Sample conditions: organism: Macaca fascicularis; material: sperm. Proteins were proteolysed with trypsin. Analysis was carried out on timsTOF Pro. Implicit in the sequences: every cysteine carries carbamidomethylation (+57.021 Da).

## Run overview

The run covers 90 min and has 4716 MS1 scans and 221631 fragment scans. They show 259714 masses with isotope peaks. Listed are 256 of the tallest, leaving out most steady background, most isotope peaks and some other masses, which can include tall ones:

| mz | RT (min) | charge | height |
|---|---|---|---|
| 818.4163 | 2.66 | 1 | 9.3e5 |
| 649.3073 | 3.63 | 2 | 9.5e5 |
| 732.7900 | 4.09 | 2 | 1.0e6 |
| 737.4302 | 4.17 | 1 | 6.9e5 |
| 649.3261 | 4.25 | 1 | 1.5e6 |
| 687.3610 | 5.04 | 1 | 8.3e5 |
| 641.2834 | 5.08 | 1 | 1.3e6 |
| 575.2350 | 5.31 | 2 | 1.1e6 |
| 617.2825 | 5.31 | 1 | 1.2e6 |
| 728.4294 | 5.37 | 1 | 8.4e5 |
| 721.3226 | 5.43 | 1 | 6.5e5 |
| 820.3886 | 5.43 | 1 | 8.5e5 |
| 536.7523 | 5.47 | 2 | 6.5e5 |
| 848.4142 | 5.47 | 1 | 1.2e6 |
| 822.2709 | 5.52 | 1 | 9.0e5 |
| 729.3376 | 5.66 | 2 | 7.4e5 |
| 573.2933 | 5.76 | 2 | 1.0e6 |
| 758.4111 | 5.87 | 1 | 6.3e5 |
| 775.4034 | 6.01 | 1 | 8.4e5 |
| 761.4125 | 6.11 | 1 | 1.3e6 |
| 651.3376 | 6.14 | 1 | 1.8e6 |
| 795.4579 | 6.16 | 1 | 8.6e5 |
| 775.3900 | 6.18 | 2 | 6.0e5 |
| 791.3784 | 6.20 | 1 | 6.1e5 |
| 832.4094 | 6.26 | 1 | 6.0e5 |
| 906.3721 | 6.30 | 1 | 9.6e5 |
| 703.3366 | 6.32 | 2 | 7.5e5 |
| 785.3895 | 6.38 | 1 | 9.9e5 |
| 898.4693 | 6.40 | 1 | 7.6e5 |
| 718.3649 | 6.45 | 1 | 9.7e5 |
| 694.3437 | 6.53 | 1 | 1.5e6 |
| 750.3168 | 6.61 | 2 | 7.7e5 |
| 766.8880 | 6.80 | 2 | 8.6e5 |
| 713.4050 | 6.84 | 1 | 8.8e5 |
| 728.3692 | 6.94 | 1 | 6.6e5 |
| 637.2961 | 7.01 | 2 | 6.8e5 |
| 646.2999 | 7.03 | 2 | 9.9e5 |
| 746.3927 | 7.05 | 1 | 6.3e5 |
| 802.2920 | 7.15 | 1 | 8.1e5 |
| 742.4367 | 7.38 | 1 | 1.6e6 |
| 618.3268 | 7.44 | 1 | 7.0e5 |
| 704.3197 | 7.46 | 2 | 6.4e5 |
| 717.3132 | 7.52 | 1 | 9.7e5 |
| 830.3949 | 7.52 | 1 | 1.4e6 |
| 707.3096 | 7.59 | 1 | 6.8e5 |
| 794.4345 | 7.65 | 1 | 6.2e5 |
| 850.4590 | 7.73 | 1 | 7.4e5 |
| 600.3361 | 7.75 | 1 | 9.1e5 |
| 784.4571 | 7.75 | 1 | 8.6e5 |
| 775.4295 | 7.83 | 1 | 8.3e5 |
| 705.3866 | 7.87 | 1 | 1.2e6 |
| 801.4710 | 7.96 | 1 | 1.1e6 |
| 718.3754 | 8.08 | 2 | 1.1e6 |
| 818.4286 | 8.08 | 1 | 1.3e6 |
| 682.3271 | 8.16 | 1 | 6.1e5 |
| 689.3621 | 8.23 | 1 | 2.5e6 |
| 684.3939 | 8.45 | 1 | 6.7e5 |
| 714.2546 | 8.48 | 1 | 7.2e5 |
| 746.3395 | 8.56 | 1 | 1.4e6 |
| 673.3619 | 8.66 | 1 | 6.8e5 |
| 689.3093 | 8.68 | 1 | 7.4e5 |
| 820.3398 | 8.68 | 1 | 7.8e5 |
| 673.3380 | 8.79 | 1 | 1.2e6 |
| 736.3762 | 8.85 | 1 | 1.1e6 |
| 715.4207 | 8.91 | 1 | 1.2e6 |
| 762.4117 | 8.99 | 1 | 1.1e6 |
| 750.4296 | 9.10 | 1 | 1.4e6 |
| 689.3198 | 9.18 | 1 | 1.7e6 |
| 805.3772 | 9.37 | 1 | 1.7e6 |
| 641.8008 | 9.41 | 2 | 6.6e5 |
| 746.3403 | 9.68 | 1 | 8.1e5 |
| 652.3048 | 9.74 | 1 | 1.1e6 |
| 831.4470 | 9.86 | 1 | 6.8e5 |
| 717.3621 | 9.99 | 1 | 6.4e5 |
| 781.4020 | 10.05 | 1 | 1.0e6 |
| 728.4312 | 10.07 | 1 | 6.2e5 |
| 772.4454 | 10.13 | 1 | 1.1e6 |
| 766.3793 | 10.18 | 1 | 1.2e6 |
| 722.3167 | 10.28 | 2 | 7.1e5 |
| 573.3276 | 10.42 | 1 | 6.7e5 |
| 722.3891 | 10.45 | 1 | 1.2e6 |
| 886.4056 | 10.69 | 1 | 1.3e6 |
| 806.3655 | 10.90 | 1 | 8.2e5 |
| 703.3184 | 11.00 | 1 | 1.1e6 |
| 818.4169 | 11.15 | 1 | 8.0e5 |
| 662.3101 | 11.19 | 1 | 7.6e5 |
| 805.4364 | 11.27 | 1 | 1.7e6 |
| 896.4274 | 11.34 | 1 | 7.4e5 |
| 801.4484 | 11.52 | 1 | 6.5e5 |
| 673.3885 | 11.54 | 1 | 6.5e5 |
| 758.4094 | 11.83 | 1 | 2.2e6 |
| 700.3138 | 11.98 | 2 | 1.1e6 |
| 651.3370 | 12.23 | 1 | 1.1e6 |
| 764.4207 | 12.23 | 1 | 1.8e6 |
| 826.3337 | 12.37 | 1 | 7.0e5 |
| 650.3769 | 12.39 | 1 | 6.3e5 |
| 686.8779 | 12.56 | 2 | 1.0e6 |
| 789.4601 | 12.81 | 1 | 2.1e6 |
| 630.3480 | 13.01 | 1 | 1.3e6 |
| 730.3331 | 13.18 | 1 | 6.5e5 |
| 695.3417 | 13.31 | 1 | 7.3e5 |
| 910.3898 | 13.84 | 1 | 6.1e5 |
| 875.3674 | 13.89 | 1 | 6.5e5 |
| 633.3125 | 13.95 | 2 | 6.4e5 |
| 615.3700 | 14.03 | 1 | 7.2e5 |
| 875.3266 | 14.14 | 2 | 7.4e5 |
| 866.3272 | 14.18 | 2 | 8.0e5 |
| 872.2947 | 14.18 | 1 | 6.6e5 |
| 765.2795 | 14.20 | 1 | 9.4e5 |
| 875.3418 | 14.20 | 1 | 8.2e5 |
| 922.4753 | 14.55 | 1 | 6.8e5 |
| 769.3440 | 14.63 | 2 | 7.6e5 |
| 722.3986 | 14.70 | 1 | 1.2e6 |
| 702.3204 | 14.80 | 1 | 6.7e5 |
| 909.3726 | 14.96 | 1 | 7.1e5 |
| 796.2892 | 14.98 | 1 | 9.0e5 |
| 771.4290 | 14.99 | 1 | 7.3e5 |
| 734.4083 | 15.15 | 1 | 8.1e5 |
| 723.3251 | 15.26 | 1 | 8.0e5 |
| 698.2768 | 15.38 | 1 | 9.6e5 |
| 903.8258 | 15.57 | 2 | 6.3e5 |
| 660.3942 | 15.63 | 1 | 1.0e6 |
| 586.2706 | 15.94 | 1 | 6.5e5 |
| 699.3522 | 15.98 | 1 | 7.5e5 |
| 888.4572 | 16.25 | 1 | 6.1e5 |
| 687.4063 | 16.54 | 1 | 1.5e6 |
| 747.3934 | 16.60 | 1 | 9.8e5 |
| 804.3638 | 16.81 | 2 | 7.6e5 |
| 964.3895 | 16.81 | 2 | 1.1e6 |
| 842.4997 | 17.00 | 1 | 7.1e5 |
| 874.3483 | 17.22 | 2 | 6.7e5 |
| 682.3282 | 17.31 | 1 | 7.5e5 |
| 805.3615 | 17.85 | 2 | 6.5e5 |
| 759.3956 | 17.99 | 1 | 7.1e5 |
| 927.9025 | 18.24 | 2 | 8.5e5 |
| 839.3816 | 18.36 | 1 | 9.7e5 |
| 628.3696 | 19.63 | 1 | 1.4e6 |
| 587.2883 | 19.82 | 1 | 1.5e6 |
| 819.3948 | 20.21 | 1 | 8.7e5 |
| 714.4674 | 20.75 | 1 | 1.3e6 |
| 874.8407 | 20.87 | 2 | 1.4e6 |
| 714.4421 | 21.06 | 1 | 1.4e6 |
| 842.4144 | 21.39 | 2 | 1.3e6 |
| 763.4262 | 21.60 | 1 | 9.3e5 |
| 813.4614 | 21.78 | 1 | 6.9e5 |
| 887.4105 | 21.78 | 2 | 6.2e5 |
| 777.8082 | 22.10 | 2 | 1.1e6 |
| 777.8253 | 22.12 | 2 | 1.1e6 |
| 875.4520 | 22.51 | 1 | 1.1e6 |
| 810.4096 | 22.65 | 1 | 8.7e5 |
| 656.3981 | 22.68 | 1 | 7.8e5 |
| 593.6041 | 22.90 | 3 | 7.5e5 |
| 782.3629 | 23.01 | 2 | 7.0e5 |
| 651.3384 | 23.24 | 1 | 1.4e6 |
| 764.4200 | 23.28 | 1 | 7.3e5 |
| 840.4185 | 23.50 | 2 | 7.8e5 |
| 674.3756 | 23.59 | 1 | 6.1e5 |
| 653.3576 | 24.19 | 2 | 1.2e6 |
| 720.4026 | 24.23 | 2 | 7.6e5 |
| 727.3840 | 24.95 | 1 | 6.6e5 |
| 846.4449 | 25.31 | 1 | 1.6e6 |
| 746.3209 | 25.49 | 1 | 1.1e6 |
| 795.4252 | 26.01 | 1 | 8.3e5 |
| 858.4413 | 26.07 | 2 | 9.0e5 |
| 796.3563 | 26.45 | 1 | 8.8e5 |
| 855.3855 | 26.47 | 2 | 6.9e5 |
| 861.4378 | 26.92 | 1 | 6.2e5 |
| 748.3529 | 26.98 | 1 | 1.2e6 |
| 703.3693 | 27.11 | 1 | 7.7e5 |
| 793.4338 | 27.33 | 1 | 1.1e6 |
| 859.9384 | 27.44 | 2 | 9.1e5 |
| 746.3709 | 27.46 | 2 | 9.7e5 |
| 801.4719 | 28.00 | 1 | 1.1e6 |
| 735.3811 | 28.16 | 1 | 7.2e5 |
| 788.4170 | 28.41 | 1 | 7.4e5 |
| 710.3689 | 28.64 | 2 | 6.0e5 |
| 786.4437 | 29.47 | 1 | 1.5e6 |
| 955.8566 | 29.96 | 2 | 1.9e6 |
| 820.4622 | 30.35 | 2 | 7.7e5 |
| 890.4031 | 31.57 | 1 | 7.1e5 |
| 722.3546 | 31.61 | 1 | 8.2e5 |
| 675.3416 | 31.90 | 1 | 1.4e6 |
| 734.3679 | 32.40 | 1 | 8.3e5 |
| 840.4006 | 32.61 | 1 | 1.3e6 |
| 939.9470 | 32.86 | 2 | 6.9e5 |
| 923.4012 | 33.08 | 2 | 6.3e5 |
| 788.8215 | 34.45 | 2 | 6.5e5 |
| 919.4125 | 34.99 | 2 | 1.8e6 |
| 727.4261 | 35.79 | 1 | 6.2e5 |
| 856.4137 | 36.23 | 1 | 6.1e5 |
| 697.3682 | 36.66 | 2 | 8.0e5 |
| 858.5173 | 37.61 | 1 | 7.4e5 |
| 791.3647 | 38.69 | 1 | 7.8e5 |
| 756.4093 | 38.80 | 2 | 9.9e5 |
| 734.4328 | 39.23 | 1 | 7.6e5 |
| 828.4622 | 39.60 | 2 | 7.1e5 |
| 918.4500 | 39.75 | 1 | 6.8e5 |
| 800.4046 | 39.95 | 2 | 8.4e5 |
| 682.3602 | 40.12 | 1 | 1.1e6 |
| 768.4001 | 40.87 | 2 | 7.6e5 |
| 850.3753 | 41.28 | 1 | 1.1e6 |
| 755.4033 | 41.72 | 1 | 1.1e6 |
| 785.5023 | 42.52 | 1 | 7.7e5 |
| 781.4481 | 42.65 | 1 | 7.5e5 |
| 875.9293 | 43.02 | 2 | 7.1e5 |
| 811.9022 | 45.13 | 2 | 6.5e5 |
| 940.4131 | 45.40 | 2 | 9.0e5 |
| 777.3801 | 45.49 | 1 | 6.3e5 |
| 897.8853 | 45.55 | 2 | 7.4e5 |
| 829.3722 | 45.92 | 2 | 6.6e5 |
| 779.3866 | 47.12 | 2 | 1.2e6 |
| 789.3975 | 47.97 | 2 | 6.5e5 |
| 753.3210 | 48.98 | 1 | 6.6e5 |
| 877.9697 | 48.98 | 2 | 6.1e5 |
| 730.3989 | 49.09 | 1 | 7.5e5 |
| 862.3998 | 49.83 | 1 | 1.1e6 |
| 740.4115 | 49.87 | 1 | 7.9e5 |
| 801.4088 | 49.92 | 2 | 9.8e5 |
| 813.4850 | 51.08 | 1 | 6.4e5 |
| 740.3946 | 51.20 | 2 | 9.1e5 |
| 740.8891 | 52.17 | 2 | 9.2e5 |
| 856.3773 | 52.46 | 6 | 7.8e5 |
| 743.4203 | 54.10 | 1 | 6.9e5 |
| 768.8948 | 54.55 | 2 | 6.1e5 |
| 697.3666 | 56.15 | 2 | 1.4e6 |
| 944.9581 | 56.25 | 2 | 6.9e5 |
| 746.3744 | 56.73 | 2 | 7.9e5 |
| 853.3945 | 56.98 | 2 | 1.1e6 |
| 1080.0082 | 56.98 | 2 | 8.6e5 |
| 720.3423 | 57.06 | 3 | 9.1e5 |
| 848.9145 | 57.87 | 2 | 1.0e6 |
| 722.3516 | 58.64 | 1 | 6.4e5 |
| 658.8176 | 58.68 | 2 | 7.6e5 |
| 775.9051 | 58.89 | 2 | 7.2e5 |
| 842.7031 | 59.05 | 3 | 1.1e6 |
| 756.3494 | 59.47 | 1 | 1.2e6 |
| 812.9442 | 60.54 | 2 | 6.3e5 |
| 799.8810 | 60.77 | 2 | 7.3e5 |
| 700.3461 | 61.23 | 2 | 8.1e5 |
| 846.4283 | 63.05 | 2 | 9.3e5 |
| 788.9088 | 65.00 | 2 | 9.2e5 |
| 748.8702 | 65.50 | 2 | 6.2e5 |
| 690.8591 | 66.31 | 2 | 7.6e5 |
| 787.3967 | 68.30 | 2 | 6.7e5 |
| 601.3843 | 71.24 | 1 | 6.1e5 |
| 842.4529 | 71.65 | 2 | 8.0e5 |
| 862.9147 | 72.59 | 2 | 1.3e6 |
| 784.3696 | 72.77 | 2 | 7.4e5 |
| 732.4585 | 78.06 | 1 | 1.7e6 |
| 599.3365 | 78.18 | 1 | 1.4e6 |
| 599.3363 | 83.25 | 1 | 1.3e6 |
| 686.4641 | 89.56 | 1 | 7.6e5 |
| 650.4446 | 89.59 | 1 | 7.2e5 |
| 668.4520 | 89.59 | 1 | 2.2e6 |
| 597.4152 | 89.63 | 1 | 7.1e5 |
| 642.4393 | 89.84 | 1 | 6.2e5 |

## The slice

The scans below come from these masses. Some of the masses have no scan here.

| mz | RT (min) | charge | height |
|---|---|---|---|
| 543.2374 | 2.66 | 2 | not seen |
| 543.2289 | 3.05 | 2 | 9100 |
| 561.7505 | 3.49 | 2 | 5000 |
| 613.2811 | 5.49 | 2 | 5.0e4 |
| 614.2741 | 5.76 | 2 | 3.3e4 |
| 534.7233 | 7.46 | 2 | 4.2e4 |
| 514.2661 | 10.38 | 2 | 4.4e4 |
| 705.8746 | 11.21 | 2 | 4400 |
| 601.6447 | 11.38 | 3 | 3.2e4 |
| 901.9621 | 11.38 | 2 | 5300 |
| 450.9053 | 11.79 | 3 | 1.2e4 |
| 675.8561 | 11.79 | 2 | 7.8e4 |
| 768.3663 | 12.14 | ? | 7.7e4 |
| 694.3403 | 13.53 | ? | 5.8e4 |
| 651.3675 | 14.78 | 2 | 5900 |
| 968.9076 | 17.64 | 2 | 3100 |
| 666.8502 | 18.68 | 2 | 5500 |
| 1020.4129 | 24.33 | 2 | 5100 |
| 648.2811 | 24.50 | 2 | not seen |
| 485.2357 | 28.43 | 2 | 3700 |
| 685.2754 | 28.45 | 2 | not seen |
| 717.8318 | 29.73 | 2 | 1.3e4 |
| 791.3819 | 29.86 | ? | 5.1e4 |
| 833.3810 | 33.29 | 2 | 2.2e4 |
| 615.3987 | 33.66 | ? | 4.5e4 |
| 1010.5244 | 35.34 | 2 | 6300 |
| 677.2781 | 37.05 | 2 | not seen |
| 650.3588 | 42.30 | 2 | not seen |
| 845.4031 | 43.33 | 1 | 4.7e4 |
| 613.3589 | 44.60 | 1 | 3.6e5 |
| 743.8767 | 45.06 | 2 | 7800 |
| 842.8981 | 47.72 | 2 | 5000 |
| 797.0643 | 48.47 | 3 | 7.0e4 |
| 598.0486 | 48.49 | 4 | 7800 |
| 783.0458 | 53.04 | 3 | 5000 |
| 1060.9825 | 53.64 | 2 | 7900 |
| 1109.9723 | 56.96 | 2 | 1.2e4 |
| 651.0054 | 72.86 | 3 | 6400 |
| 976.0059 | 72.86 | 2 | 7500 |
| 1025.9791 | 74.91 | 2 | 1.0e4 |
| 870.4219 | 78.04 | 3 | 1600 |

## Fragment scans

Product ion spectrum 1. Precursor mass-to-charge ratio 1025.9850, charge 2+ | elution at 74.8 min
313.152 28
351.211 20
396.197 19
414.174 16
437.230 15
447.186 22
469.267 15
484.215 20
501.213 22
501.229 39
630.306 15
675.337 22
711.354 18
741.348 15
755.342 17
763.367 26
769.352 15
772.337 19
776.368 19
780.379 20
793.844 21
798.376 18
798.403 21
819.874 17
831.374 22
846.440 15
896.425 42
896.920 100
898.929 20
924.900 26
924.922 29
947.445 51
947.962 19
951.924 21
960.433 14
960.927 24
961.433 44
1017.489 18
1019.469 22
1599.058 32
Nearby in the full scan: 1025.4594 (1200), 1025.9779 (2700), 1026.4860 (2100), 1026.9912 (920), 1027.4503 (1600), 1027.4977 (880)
Likeliest peptide: ASTPGSPLSPTEYEHFFAL
Probability correct: 85%
Competing matches: something unlisted, 15%
Peak assignments: 414.174 int EHF, 501.229 b6, 711.354 b8, 763.367 y6, 780.379 b9-18, 798.403 b9, 896.425 y16^2+, 924.922 b17^2+, 960.433 b18^2+, 960.927 b18^2+ isotope, 961.433 b18^2+ 2nd isotope, 1017.489 parent-17^2+

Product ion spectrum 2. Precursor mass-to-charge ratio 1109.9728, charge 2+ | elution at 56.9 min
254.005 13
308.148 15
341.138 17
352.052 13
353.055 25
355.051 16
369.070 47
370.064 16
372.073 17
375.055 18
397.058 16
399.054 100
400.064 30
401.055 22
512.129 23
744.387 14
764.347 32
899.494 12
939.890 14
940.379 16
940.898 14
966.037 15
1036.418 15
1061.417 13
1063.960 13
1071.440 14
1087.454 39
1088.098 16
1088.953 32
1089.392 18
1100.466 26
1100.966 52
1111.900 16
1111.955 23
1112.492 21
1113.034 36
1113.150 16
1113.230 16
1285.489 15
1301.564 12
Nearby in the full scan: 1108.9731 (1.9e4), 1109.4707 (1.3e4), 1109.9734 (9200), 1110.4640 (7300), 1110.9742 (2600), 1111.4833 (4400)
Likeliest peptide: no peptide assigned

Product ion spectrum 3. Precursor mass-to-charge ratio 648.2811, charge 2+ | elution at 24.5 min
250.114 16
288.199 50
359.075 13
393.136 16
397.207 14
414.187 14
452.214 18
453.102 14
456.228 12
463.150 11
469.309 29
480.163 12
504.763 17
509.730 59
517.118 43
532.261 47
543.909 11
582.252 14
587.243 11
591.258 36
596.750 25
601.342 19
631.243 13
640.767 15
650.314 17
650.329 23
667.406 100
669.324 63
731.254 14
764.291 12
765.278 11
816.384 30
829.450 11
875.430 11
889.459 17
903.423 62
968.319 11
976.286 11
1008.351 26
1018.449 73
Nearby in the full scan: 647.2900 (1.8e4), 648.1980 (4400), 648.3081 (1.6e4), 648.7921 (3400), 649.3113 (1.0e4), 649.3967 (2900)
Likeliest peptide: NYDSFHEDLR
Probability correct: 99%
Peak assignments: 250.114 a2, 288.199 y2, 393.136 b3, 452.214 y7^2+, 480.163 b4, 509.730 y8^2+, 532.261 y4, 582.252 y9-18^2+, 591.258 y9^2+, 669.324 y5, 764.291 b6, 816.384 y6, 903.423 y7, 1008.351 b8, 1018.449 y8

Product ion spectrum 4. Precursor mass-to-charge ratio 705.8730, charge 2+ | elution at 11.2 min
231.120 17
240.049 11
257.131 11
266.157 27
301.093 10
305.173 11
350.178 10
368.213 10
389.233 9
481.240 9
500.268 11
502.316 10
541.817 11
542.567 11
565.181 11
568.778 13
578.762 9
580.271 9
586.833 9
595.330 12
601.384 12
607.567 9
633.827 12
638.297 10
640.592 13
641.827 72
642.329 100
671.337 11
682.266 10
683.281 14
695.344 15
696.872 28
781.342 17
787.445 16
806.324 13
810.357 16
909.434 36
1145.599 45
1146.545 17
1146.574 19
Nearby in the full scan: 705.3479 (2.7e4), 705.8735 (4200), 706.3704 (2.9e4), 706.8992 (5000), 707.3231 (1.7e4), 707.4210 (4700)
Likeliest peptide: KHTDAAADVLLEK
Probability correct: 99%
Peak assignments: 266.157 b2, 350.178 b3-17, 389.233 y3, 502.316 y4, 601.384 y5, 641.827 y12^2+, 642.329 y12^2+ isotope, 695.344 b7, 696.872 parent-18^2+, 787.445 y7, 810.357 b8, 909.434 b9, 1145.599 y11

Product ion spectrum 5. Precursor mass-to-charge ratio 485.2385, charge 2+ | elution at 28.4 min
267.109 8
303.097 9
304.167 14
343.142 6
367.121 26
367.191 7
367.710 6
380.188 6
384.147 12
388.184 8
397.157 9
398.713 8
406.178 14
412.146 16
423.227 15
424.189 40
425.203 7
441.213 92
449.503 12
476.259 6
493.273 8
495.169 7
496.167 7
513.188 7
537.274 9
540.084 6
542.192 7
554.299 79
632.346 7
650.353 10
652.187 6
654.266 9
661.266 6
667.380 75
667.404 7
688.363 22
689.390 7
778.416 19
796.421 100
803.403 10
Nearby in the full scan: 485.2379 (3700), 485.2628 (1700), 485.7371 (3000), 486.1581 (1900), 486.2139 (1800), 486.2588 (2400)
Likeliest peptide: [Acetyl]-MEIIHER
Probability correct: 99%
Peak assignments: 303.097 b2, 380.188 int IHE, 388.184 a3, 398.713 y6^2+, 424.189 y3-17, 441.213 y3, 493.273 int EIIH, 537.274 y4-17, 554.299 y4, 650.353 y5-17, 667.380 y5, 778.416 y6-18, 796.421 y6

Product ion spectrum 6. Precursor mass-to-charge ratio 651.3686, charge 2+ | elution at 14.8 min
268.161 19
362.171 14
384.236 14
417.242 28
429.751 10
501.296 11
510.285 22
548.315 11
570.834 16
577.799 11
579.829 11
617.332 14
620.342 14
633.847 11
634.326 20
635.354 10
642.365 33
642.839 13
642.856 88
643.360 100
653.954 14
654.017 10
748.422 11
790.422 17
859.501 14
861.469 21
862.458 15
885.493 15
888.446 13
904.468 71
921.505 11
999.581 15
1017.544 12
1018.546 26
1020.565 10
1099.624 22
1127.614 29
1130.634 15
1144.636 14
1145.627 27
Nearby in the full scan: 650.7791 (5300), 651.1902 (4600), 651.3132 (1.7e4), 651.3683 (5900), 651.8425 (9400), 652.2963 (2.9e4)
Likeliest peptide: GPLINRPHLER
Probability correct: 75%
Competing matches: something unlisted, 25%
Peak assignments: 268.161 b3, 417.242 y3, 634.326 y5-17, 642.365 parent-18^2+, 642.856 parent-17^2+, 643.360 parent-17^2+ isotope, 790.422 y6-17, 885.493 b8, 904.468 y7-17, 1017.544 y8-17, 1099.624 a10, 1127.614 b10, 1130.634 y9-17

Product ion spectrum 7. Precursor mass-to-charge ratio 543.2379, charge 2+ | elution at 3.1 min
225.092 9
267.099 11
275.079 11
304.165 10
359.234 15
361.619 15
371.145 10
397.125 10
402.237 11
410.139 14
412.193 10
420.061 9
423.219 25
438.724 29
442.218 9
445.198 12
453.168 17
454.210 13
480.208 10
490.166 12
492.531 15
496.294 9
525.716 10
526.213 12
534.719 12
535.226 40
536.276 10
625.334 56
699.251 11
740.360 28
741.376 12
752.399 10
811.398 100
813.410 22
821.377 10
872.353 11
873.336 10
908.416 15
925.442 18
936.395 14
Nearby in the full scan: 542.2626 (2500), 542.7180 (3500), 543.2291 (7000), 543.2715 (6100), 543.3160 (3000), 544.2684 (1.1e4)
Likeliest peptide: CNADEHAIR
Probability correct: 99%
Peak assignments: 275.079 b2, 304.165 y5-18^2+, 359.234 y3, 453.168 int ADEH, 496.294 y4, 534.719 parent-17^2+, 625.334 y5, 740.360 y6, 811.398 y7, 908.416 y8-17, 925.442 y8

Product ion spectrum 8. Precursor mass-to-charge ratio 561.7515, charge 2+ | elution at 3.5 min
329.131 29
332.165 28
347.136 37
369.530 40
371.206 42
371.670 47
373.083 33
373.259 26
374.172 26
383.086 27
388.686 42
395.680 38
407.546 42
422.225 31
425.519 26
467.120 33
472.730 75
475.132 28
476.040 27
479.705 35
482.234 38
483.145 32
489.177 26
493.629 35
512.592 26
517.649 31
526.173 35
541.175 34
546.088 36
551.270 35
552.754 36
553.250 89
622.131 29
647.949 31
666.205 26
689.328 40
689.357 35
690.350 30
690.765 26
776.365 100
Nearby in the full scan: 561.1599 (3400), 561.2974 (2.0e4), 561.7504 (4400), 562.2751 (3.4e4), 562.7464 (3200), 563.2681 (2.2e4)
Likeliest peptide: unassigned

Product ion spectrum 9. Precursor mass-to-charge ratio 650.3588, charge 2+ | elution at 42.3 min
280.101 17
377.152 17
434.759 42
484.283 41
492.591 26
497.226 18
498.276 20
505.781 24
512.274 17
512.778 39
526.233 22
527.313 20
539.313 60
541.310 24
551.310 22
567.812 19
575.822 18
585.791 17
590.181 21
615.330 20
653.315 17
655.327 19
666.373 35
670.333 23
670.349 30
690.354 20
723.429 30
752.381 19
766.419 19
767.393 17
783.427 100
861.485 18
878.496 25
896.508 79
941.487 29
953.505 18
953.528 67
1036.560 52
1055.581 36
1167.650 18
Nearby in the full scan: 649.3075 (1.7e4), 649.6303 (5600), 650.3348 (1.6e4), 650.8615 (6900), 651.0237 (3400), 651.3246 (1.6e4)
Likeliest peptide: KQNLGELIGTLN
Probability correct: 99%
Peak assignments: 484.283 b4, 541.310 b5, 575.822 b11-17^2+, 653.315 b6-17, 670.349 b6, 783.427 b7, 878.496 b8-18, 896.508 b8, 953.528 b9, 1036.560 b10-18, 1167.650 b11

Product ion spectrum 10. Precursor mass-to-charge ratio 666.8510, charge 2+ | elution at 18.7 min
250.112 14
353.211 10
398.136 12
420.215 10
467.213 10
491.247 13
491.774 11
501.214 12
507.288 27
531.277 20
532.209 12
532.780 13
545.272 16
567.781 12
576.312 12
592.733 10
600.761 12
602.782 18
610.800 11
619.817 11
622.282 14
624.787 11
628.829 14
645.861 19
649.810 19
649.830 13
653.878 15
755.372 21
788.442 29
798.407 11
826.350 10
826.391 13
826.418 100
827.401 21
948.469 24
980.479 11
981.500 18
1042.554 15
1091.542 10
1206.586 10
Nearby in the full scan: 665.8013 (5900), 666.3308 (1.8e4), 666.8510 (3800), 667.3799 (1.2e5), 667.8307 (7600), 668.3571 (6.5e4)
Likeliest peptide: unidentified

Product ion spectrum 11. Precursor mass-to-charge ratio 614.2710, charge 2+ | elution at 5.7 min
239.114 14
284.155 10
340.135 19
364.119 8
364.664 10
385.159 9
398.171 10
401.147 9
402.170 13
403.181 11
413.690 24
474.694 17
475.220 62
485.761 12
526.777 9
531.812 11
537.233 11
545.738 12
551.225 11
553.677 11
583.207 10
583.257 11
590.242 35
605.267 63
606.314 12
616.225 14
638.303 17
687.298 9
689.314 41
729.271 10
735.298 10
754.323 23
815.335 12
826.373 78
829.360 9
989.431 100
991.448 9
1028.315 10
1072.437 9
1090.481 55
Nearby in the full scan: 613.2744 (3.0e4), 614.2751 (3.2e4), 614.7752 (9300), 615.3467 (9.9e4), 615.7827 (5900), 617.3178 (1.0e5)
Likeliest peptide: HTYHVDANDR
Probability correct: 99%
Peak assignments: 239.114 b2, 402.170 b3, 413.690 y7^2+, 475.220 y4, 537.233 y9-17^2+, 545.738 y9^2+, 590.242 y5, 605.267 parent-18^2+, 638.303 b5, 689.314 y6, 826.373 y7, 989.431 y8, 1090.481 y9

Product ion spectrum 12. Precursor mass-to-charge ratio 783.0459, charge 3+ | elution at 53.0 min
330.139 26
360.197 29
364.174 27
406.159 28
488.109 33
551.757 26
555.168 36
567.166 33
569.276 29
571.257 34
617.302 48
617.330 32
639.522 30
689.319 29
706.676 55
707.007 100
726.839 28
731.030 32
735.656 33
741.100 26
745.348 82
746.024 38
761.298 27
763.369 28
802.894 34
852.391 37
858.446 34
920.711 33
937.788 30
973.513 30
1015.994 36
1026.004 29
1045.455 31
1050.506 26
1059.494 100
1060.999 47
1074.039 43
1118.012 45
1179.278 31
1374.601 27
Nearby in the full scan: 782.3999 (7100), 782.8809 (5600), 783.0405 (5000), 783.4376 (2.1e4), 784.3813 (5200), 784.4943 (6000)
Likeliest peptide: QVLYEASQAEQELLQQEQGR
Probability correct: 60%
Competing matches: something unlisted, 40%
Peak assignments: 360.197 y3, 364.174 y6-18^2+, 617.302 y5, 745.348 y6, 858.446 y7

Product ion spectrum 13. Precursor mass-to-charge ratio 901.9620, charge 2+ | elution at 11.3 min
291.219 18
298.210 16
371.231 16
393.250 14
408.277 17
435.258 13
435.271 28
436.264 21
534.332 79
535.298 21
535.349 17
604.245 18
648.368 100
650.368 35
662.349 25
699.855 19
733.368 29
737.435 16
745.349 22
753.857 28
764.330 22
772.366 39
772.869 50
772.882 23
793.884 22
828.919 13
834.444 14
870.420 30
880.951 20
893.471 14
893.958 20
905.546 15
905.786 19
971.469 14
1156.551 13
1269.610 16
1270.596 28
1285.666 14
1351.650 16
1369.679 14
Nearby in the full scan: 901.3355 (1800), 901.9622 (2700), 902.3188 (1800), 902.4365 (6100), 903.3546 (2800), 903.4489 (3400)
Likeliest peptide: LLAHVNPSTHTENELK
Probability correct: 99%
Peak assignments: 298.210 b3, 371.231 y3-18, 435.271 b4, 534.332 b5, 648.368 b6, 733.368 y6, 772.366 b14^2+, 772.869 b14^2+ isotope, 828.919 b15^2+, 870.420 y7, 893.471 parent-17^2+, 971.469 y8, 1269.610 y11, 1351.650 y12-17

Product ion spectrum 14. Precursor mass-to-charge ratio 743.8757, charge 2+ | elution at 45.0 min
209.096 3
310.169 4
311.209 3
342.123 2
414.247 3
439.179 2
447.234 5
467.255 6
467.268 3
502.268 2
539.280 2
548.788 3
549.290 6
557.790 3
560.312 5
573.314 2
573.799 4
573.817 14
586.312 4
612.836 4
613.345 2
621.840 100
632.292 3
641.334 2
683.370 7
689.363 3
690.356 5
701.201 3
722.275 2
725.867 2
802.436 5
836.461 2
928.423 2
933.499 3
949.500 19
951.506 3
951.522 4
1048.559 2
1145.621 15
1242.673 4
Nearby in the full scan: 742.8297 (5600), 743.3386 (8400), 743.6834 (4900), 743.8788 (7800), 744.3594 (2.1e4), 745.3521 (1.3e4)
Likeliest peptide: DEPPVFLEIHYK
Probability correct: 99%
Peak assignments: 310.169 y2, 342.123 b3, 439.179 b4, 447.234 y3, 560.312 y4, 573.314 y9^2+, 586.312 int PVFLE, 612.836 y10-18^2+, 621.840 y10^2+, 683.370 int PPVFLE, 802.436 y6, 949.500 y7, 1145.621 y9, 1242.673 y10

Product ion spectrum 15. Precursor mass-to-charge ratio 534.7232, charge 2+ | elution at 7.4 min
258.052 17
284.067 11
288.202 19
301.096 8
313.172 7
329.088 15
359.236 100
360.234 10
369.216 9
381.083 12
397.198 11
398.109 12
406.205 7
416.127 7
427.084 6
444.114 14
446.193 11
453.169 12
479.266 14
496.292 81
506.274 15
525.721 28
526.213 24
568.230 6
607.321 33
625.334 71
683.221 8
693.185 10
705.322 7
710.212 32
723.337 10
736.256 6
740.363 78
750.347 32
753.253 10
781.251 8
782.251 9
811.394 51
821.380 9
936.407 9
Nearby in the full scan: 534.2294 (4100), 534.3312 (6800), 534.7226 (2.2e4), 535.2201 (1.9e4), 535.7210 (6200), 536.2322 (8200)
Relative to scan 7, this peptide measures about 17.03 Da lighter. Recurring here: scan 7's y3, y4, y5, y6 and y7. Moved by the same mass: scan 7's b2 to 258.052.
Likeliest peptide: CN[Ammonia-loss]ADEHAIR
Probability correct: 90%
Peak assignments: 258.052 b2, 288.202 y2, 301.096 a3, 313.172 y5^2+, 329.088 b3, 359.236 y3, 397.198 y7-18^2+, 406.205 y7^2+, 427.084 b4-17, 444.114 b4, 446.193 y8-17^2+, 453.169 int ADEH, 479.266 y4-17, 496.292 y4, 525.721 parent-18^2+, 526.213 parent-17^2+, 607.321 y5-18, 625.334 y5, 693.185 b6-17, 710.212 b6, 723.337 y6-17, 740.363 y6, 753.253 a7, 781.251 b7, 811.394 y7

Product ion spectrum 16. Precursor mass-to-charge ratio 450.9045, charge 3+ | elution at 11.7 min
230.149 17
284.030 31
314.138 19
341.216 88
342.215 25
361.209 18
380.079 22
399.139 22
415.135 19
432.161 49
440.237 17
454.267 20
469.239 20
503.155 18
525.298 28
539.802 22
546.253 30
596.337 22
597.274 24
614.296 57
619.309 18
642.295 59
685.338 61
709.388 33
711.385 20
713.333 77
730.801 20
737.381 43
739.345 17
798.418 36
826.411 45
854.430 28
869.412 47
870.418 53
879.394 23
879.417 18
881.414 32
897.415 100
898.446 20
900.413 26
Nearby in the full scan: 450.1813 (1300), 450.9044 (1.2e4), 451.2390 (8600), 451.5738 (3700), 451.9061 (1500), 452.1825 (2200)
Likeliest peptide: LCDRPLAPSPPK
Probability correct: 90%
Peak assignments: 341.216 y3, 432.161 int CDR, 525.298 y5, 596.337 y6, 619.309 y11^2+, 642.295 b5, 737.381 b6-18, 798.418 a7, 826.411 b7

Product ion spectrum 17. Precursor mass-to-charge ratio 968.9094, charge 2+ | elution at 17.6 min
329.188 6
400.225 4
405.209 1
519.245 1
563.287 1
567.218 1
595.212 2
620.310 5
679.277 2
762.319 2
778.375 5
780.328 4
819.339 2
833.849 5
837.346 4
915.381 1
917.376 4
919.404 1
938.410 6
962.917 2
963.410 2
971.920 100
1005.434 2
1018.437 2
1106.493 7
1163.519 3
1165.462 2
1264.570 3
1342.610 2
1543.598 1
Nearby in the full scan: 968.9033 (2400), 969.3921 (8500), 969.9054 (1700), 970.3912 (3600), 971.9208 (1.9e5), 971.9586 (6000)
Likeliest peptide: VDCGYPQVTPEQCNNR
Probability correct: 60%
Competing matches: something unlisted, 40%
Peak assignments: 567.218 a5, 595.212 b5, 917.376 y7, 919.404 b8, 1018.437 y8, 1342.610 y11

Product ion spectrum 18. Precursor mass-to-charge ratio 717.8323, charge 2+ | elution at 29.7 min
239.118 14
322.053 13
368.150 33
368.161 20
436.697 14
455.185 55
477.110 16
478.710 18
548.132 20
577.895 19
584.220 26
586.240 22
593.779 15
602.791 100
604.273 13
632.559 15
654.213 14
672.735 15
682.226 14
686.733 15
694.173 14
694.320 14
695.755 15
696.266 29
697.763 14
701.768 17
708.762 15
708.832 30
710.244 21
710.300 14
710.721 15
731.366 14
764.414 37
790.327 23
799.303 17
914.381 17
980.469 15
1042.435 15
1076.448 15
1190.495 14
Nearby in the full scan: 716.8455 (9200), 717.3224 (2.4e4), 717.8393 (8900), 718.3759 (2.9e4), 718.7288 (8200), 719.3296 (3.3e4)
Likeliest peptide: TEHSESELFEVK
Probability correct: 80%
Competing matches: something unlisted, 20%
Peak assignments: 368.150 b3, 455.185 b4, 586.240 b10-18^2+, 602.791 y10^2+, 708.832 parent-18^2+, 764.414 y6, 1042.435 b9-18

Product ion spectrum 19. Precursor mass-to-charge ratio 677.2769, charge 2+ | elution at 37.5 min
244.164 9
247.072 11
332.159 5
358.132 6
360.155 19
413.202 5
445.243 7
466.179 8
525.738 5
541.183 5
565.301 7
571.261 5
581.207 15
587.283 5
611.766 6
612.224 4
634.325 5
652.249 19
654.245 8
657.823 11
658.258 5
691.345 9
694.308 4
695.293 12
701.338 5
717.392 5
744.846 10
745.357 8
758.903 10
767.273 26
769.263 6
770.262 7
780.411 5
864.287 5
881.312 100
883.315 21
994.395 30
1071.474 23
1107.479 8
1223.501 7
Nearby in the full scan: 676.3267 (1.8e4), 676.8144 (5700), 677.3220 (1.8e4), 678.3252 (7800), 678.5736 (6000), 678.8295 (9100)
Likeliest peptide: MDLLNDADMCR
Probability correct: 99%
Peak assignments: 247.072 b2, 332.159 a3, 360.155 b3, 466.179 y3, 581.207 y4, 587.283 b5, 652.249 y5, 767.273 y6, 864.287 y7-17, 881.312 y7, 994.395 y8, 1107.479 y9

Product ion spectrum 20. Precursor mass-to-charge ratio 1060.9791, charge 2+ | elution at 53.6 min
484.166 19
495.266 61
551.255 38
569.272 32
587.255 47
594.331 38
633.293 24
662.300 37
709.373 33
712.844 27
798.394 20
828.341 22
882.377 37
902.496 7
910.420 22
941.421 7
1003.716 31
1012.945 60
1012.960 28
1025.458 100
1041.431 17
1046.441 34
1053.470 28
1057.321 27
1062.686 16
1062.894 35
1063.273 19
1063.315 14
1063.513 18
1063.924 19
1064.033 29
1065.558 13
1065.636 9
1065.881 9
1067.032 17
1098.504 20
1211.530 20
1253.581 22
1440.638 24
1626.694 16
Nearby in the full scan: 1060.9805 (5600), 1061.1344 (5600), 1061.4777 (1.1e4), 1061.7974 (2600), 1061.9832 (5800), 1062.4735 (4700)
Likeliest peptide: PIFHVNSDDPEAVMYVCK
Probability correct: 90%
Peak assignments: 495.266 b4, 551.255 y4-18, 569.272 y4, 594.331 b5, 882.377 y15^2+, 1025.458 b9, 1211.530 y10, 1626.694 y14

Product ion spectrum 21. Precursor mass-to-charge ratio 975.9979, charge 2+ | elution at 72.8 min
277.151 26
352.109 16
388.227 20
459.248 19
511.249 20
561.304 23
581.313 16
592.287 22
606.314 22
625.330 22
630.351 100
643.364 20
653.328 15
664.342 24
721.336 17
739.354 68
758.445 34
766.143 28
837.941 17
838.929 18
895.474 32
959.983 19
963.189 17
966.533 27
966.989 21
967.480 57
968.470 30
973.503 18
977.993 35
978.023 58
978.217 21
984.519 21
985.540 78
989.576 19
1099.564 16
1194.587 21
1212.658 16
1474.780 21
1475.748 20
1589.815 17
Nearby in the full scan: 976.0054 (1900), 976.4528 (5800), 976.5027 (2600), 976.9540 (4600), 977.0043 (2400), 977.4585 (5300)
Likeliest peptide: YLSLFDIDPEKPSWLK
Probability correct: 99%
Peak assignments: 277.151 b2, 459.248 b4-18, 606.314 b5-18, 630.351 y5, 664.342 y11^2+, 721.336 b6-18, 739.354 b6, 758.445 y6, 837.941 y14^2+, 966.533 y8-18, 966.989 parent-18^2+, 967.480 b8, 1099.564 y9, 1212.658 y10, 1474.780 y12

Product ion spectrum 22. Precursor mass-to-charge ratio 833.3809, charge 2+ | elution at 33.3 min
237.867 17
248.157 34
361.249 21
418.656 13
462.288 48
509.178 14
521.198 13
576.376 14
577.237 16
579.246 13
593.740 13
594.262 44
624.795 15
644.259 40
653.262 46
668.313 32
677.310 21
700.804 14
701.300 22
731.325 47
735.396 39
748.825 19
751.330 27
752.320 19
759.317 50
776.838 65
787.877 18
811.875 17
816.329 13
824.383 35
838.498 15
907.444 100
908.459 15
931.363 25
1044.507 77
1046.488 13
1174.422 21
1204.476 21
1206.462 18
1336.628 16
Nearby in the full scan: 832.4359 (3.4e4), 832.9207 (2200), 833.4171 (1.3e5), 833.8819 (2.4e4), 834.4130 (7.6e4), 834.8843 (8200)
Likeliest peptide: IGCSGFHGDCLTLTK
Probability correct: 99%
Peak assignments: 248.157 y2, 462.288 y4, 593.740 b11-18^2+, 624.795 y11^2+, 644.259 b12-18^2+, 653.262 b12^2+, 668.313 y12^2+, 700.804 b13-18^2+, 701.300 b13-18^2+ isotope, 731.325 a7, 735.396 y6, 751.330 b14-18^2+, 759.317 b7, 776.838 y14^2+, 816.329 b8, 824.383 parent-18^2+, 907.444 y8, 931.363 b9, 1044.507 y9, 1204.476 b11

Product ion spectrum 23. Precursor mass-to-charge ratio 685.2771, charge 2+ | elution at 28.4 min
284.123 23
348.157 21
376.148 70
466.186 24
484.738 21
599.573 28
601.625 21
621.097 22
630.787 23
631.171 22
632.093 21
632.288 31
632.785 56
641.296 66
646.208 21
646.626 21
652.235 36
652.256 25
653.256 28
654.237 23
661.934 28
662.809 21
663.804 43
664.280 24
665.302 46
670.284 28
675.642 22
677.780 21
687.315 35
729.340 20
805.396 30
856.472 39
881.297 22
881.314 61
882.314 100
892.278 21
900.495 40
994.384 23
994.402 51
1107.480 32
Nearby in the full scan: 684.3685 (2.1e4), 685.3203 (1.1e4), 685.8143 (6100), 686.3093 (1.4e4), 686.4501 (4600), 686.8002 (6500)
Compared with scan 19, this peptide measures about 16.00 Da heavier. The peaks in common include scan 19's y3, y5, y7, y8 and y9. Shifted by that mass: scan 19's b3 to 376.148.
Likeliest peptide: M[Oxidation]DLLNDADMCR
Probability correct: 99%
Peak assignments: 348.157 a3, 376.148 b3, 466.186 y3, 652.256 y5, 881.314 y7, 994.402 y8, 1107.480 y9

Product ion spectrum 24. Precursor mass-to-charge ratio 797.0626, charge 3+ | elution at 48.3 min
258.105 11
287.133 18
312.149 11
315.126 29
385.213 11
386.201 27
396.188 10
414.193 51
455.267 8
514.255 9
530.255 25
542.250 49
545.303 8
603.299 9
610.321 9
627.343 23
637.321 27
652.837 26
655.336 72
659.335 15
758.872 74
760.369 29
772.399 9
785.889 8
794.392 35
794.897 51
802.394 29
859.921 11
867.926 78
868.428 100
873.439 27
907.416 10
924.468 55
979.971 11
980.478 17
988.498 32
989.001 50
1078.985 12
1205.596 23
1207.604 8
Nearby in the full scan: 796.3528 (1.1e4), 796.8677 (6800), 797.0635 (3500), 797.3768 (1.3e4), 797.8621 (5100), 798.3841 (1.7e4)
Likeliest peptide: GGAEVQIFAPDVPQMHVIDHTK
Probability correct: 90%
Peak assignments: 258.105 int GAE, 287.133 a4, 315.126 b4, 385.213 y3, 386.201 a5, 396.188 b5-18, 414.193 b5, 514.255 a6, 542.250 b6, 603.299 y10^2+, 627.343 a7, 637.321 b7-18, 652.837 y11^2+, 655.336 b7, 758.872 y13^2+, 785.889 y14-17^2+, 794.392 y14^2+, 794.897 y14^2+ isotope, 802.394 b8, 867.926 y15^2+, 868.428 y15^2+ isotope, 873.439 b9, 924.468 y16^2+, 979.971 y17-17^2+, 980.478 y8, 988.498 y17^2+, 989.001 y17^2+ isotope, 1205.596 y10

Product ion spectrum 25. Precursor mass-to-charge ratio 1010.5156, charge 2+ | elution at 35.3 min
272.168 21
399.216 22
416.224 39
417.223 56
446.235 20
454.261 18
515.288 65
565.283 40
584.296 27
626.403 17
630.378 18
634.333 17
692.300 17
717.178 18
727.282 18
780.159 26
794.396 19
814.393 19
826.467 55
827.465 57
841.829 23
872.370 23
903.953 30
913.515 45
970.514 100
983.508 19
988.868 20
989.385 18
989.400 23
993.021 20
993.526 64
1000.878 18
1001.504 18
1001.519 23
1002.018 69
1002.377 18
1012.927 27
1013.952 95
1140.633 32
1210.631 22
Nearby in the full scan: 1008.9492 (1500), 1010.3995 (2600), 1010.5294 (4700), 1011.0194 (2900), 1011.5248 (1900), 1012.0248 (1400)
Likeliest peptide: ITTTTTSSSGLGSPTIVGSPR
Probability correct: 90%
Peak assignments: 272.168 y2, 399.216 b4-18, 416.224 y4, 417.223 b4, 515.288 y5, 826.467 y8, 827.465 y8 isotope, 913.515 y9, 970.514 y10, 1001.519 parent-18^2+, 1002.018 parent-17^2+, 1140.633 y12, 1210.631 y13-17

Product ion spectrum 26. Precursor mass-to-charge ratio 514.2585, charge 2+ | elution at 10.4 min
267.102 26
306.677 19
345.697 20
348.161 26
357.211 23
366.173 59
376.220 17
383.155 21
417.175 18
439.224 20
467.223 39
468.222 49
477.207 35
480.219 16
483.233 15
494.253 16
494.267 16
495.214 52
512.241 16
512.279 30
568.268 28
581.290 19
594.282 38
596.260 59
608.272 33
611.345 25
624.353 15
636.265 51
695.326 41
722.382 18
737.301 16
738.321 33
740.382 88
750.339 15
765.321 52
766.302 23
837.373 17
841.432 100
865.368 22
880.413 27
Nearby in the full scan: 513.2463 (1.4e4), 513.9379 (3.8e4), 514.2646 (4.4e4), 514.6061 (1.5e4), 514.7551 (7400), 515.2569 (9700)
Likeliest peptide: WTEVHEVK
Probability correct: 98%
Peak assignments: 348.161 int EVH-18, 357.211 y3-18, 366.173 int EVH, 417.175 b3, 467.223 int TEVH, 494.267 y4-18, 495.214 int EVHE, 512.279 y4, 611.345 y5, 722.382 y6-18, 740.382 y6, 841.432 y7

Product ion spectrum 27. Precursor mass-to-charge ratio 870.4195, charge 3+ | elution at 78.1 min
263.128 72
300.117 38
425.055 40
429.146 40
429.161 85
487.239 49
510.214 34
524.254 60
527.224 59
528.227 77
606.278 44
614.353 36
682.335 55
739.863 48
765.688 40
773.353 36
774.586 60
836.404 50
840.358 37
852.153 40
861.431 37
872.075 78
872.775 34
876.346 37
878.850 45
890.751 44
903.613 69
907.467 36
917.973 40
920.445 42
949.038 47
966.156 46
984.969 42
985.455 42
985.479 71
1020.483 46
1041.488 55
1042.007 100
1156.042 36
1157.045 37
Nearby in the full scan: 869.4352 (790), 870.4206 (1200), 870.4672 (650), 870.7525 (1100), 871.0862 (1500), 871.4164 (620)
Likeliest peptide: SPDEVLESIYGLMEGKDPATTGATK
Probability correct: 90%
Peak assignments: 300.117 b3, 429.161 b4, 510.214 b5-18, 528.227 b5, 861.431 y9, 920.445 y18^2+, 984.969 y19^2+, 985.479 y19^2+ isotope

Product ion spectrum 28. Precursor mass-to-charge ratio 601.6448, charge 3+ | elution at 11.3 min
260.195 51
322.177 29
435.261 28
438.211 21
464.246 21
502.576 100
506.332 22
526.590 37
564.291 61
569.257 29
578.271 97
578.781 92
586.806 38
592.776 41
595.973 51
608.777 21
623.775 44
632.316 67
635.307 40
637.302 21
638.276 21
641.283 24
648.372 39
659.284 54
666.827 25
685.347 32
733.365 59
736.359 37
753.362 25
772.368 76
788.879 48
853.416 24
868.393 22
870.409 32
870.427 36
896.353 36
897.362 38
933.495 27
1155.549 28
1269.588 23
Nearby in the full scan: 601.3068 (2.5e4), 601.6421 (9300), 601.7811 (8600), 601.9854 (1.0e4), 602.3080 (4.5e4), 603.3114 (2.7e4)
Same neutral mass as scan 13, at another charge and at about the same time. The peaks in common include that scan's b4, b6, b14^2+, y6, y7 and y11.
Likeliest peptide: LLAHVNPSTHTENELK
Probability correct: 99%
Peak assignments: 260.195 y2, 435.261 b4, 502.576 y13^3+, 578.271 y10^2+, 595.973 parent-17^3+, 632.316 y5, 635.307 y11^2+, 648.372 b6, 733.365 y6, 753.362 y13^2+, 772.368 b14^2+, 788.879 y14^2+, 870.427 y7, 933.495 b9, 1155.549 y10, 1269.588 y11

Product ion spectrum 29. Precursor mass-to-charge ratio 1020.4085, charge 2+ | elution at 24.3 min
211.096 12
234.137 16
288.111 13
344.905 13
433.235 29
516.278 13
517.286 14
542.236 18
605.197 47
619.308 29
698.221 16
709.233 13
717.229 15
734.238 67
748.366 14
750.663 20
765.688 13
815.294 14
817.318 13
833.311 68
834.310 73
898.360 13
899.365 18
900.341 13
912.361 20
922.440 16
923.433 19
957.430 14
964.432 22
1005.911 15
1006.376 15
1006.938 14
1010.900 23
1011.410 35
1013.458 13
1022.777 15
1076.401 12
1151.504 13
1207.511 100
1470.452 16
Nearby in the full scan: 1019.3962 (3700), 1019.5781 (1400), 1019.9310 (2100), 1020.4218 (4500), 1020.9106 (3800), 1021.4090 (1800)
Likeliest peptide: DEDSGTEVGEGTDEWAQSK
Probability correct: 90%
Peak assignments: 433.235 y4, 605.197 b6, 619.308 y5, 734.238 b7, 748.366 y6, 815.294 b8-18, 833.311 b8, 898.360 y17^2+, 964.432 y8, 1011.410 parent-18^2+, 1076.401 b11, 1207.511 y11

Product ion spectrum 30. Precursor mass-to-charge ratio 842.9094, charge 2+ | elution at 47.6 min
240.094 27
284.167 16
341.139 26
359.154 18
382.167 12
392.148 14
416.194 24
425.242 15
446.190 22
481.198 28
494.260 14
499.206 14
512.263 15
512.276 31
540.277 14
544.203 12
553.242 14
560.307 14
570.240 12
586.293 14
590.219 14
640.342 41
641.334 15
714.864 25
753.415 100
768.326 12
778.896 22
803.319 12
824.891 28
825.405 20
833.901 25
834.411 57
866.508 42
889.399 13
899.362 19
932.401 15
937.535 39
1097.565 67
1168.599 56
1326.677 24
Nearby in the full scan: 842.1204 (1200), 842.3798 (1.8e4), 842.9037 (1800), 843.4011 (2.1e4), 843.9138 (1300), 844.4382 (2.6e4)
Likeliest peptide: EQTSAACALLQDLHK
Probability correct: 99%
Peak assignments: 240.094 b2-18, 284.167 y2, 341.139 b3-18, 359.154 b3, 416.194 int ACAL, 425.242 y7-17^2+, 446.190 b4, 494.260 y4-18, 499.206 b5-18, 512.276 y4, 540.277 y9-18^2+, 570.240 b6-18, 640.342 y5, 753.415 y6, 833.901 parent-18^2+, 834.411 parent-17^2+, 866.508 y7, 932.401 b9, 937.535 y8, 1097.565 y9, 1168.599 y10, 1326.677 y12

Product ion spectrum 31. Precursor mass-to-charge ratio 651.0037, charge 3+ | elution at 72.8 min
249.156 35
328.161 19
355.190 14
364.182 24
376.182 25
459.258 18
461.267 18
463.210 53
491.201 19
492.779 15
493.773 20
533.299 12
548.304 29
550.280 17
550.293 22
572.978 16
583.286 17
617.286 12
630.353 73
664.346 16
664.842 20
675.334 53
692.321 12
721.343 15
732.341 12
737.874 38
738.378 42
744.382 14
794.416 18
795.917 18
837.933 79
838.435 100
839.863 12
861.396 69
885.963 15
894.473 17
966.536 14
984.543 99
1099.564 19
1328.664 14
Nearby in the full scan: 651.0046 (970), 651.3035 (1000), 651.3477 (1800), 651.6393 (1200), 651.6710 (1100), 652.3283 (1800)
The same neutral mass as scan 21, at another charge and at about the same time. Recurring here: that scan's y5, y9, y11^2+ and y14^2+.
Likeliest peptide: YLSLFDIDPEKPSWLK
Probability correct: 99%
Peak assignments: 249.156 a2, 364.182 b3, 376.182 int LFD, 459.258 b4-18, 461.267 int LSLF, 492.779 y8^2+, 533.299 y4, 550.293 y9^2+, 630.353 y5, 664.346 y11^2+, 664.842 y11^2+ isotope, 721.343 b6-18, 737.874 y12^2+, 738.378 y12^2+ isotope, 794.416 y13^2+, 837.933 y14^2+, 838.435 y14^2+ isotope, 885.963 y15-17^2+, 894.473 y15^2+, 966.536 y8-18, 984.543 y8, 1099.564 y9

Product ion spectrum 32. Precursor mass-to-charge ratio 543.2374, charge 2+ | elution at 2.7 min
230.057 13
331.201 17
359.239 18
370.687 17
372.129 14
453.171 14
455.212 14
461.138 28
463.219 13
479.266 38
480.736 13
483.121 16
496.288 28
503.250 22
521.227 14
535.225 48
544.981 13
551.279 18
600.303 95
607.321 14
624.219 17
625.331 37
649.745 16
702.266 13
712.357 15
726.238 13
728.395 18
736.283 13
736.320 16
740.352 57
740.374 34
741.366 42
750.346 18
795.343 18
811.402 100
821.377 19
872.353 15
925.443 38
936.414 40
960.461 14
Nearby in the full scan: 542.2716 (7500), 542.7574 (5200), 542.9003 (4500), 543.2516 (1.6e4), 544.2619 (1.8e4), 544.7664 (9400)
The same precursor as scan 7 and at about the same time. The peaks in common include that scan's y3, y4, y5, y6, y7 and y8.
Likeliest peptide: CNADEHAIR
Probability correct: 95%
Peak assignments: 359.239 y3, 370.687 y6^2+, 453.171 int ADEH, 461.138 b4, 463.219 y8^2+, 479.266 y4-17, 496.288 y4, 607.321 y5-18, 625.331 y5, 740.374 y6, 811.402 y7, 925.443 y8

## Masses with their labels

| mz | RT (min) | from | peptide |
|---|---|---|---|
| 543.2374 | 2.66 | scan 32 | CNADEHAIR |
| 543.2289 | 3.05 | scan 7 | CNADEHAIR |
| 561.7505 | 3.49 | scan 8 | unknown |
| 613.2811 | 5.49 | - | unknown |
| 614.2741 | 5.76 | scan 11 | HTYHVDANDR |
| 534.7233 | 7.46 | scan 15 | CN[Ammonia-loss]ADEHAIR |
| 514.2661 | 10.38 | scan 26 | WTEVHEVK |
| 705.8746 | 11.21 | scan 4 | KHTDAAADVLLEK |
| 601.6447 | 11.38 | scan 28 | LLAHVNPSTHTENELK |
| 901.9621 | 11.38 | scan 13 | LLAHVNPSTHTENELK |
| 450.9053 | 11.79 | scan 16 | LCDRPLAPSPPK |
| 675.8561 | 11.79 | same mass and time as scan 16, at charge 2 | LCDRPLAPSPPK |
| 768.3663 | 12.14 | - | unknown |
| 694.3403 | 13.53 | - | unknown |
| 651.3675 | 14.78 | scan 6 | GPLINRPHLER (uncertain) |
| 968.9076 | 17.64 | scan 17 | VDCGYPQVTPEQCNNR (uncertain) |
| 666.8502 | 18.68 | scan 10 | unknown |
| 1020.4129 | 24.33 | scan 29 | DEDSGTEVGEGTDEWAQSK |
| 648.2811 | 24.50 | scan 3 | NYDSFHEDLR |
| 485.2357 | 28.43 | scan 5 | [Acetyl]-MEIIHER |
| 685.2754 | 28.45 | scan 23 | M[Oxidation]DLLNDADMCR |
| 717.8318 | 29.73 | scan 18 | TEHSESELFEVK (uncertain) |
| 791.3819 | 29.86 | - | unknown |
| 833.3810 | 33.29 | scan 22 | IGCSGFHGDCLTLTK |
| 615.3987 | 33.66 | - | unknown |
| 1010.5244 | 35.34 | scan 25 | ITTTTTSSSGLGSPTIVGSPR |
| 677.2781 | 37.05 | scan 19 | MDLLNDADMCR |
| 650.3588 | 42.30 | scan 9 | KQNLGELIGTLN |
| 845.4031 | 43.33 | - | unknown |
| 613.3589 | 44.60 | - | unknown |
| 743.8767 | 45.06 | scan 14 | DEPPVFLEIHYK |
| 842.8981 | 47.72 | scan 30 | EQTSAACALLQDLHK |
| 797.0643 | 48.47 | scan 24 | GGAEVQIFAPDVPQMHVIDHTK |
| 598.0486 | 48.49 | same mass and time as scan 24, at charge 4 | GGAEVQIFAPDVPQMHVIDHTK |
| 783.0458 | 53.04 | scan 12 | QVLYEASQAEQELLQQEQGR (uncertain) |
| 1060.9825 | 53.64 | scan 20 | PIFHVNSDDPEAVMYVCK |
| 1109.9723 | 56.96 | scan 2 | unknown |
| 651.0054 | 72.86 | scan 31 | YLSLFDIDPEKPSWLK |
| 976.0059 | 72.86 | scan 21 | YLSLFDIDPEKPSWLK |
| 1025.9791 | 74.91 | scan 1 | ASTPGSPLSPTEYEHFFAL |
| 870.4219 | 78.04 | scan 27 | SPDEVLESIYGLMEGKDPATTGATK |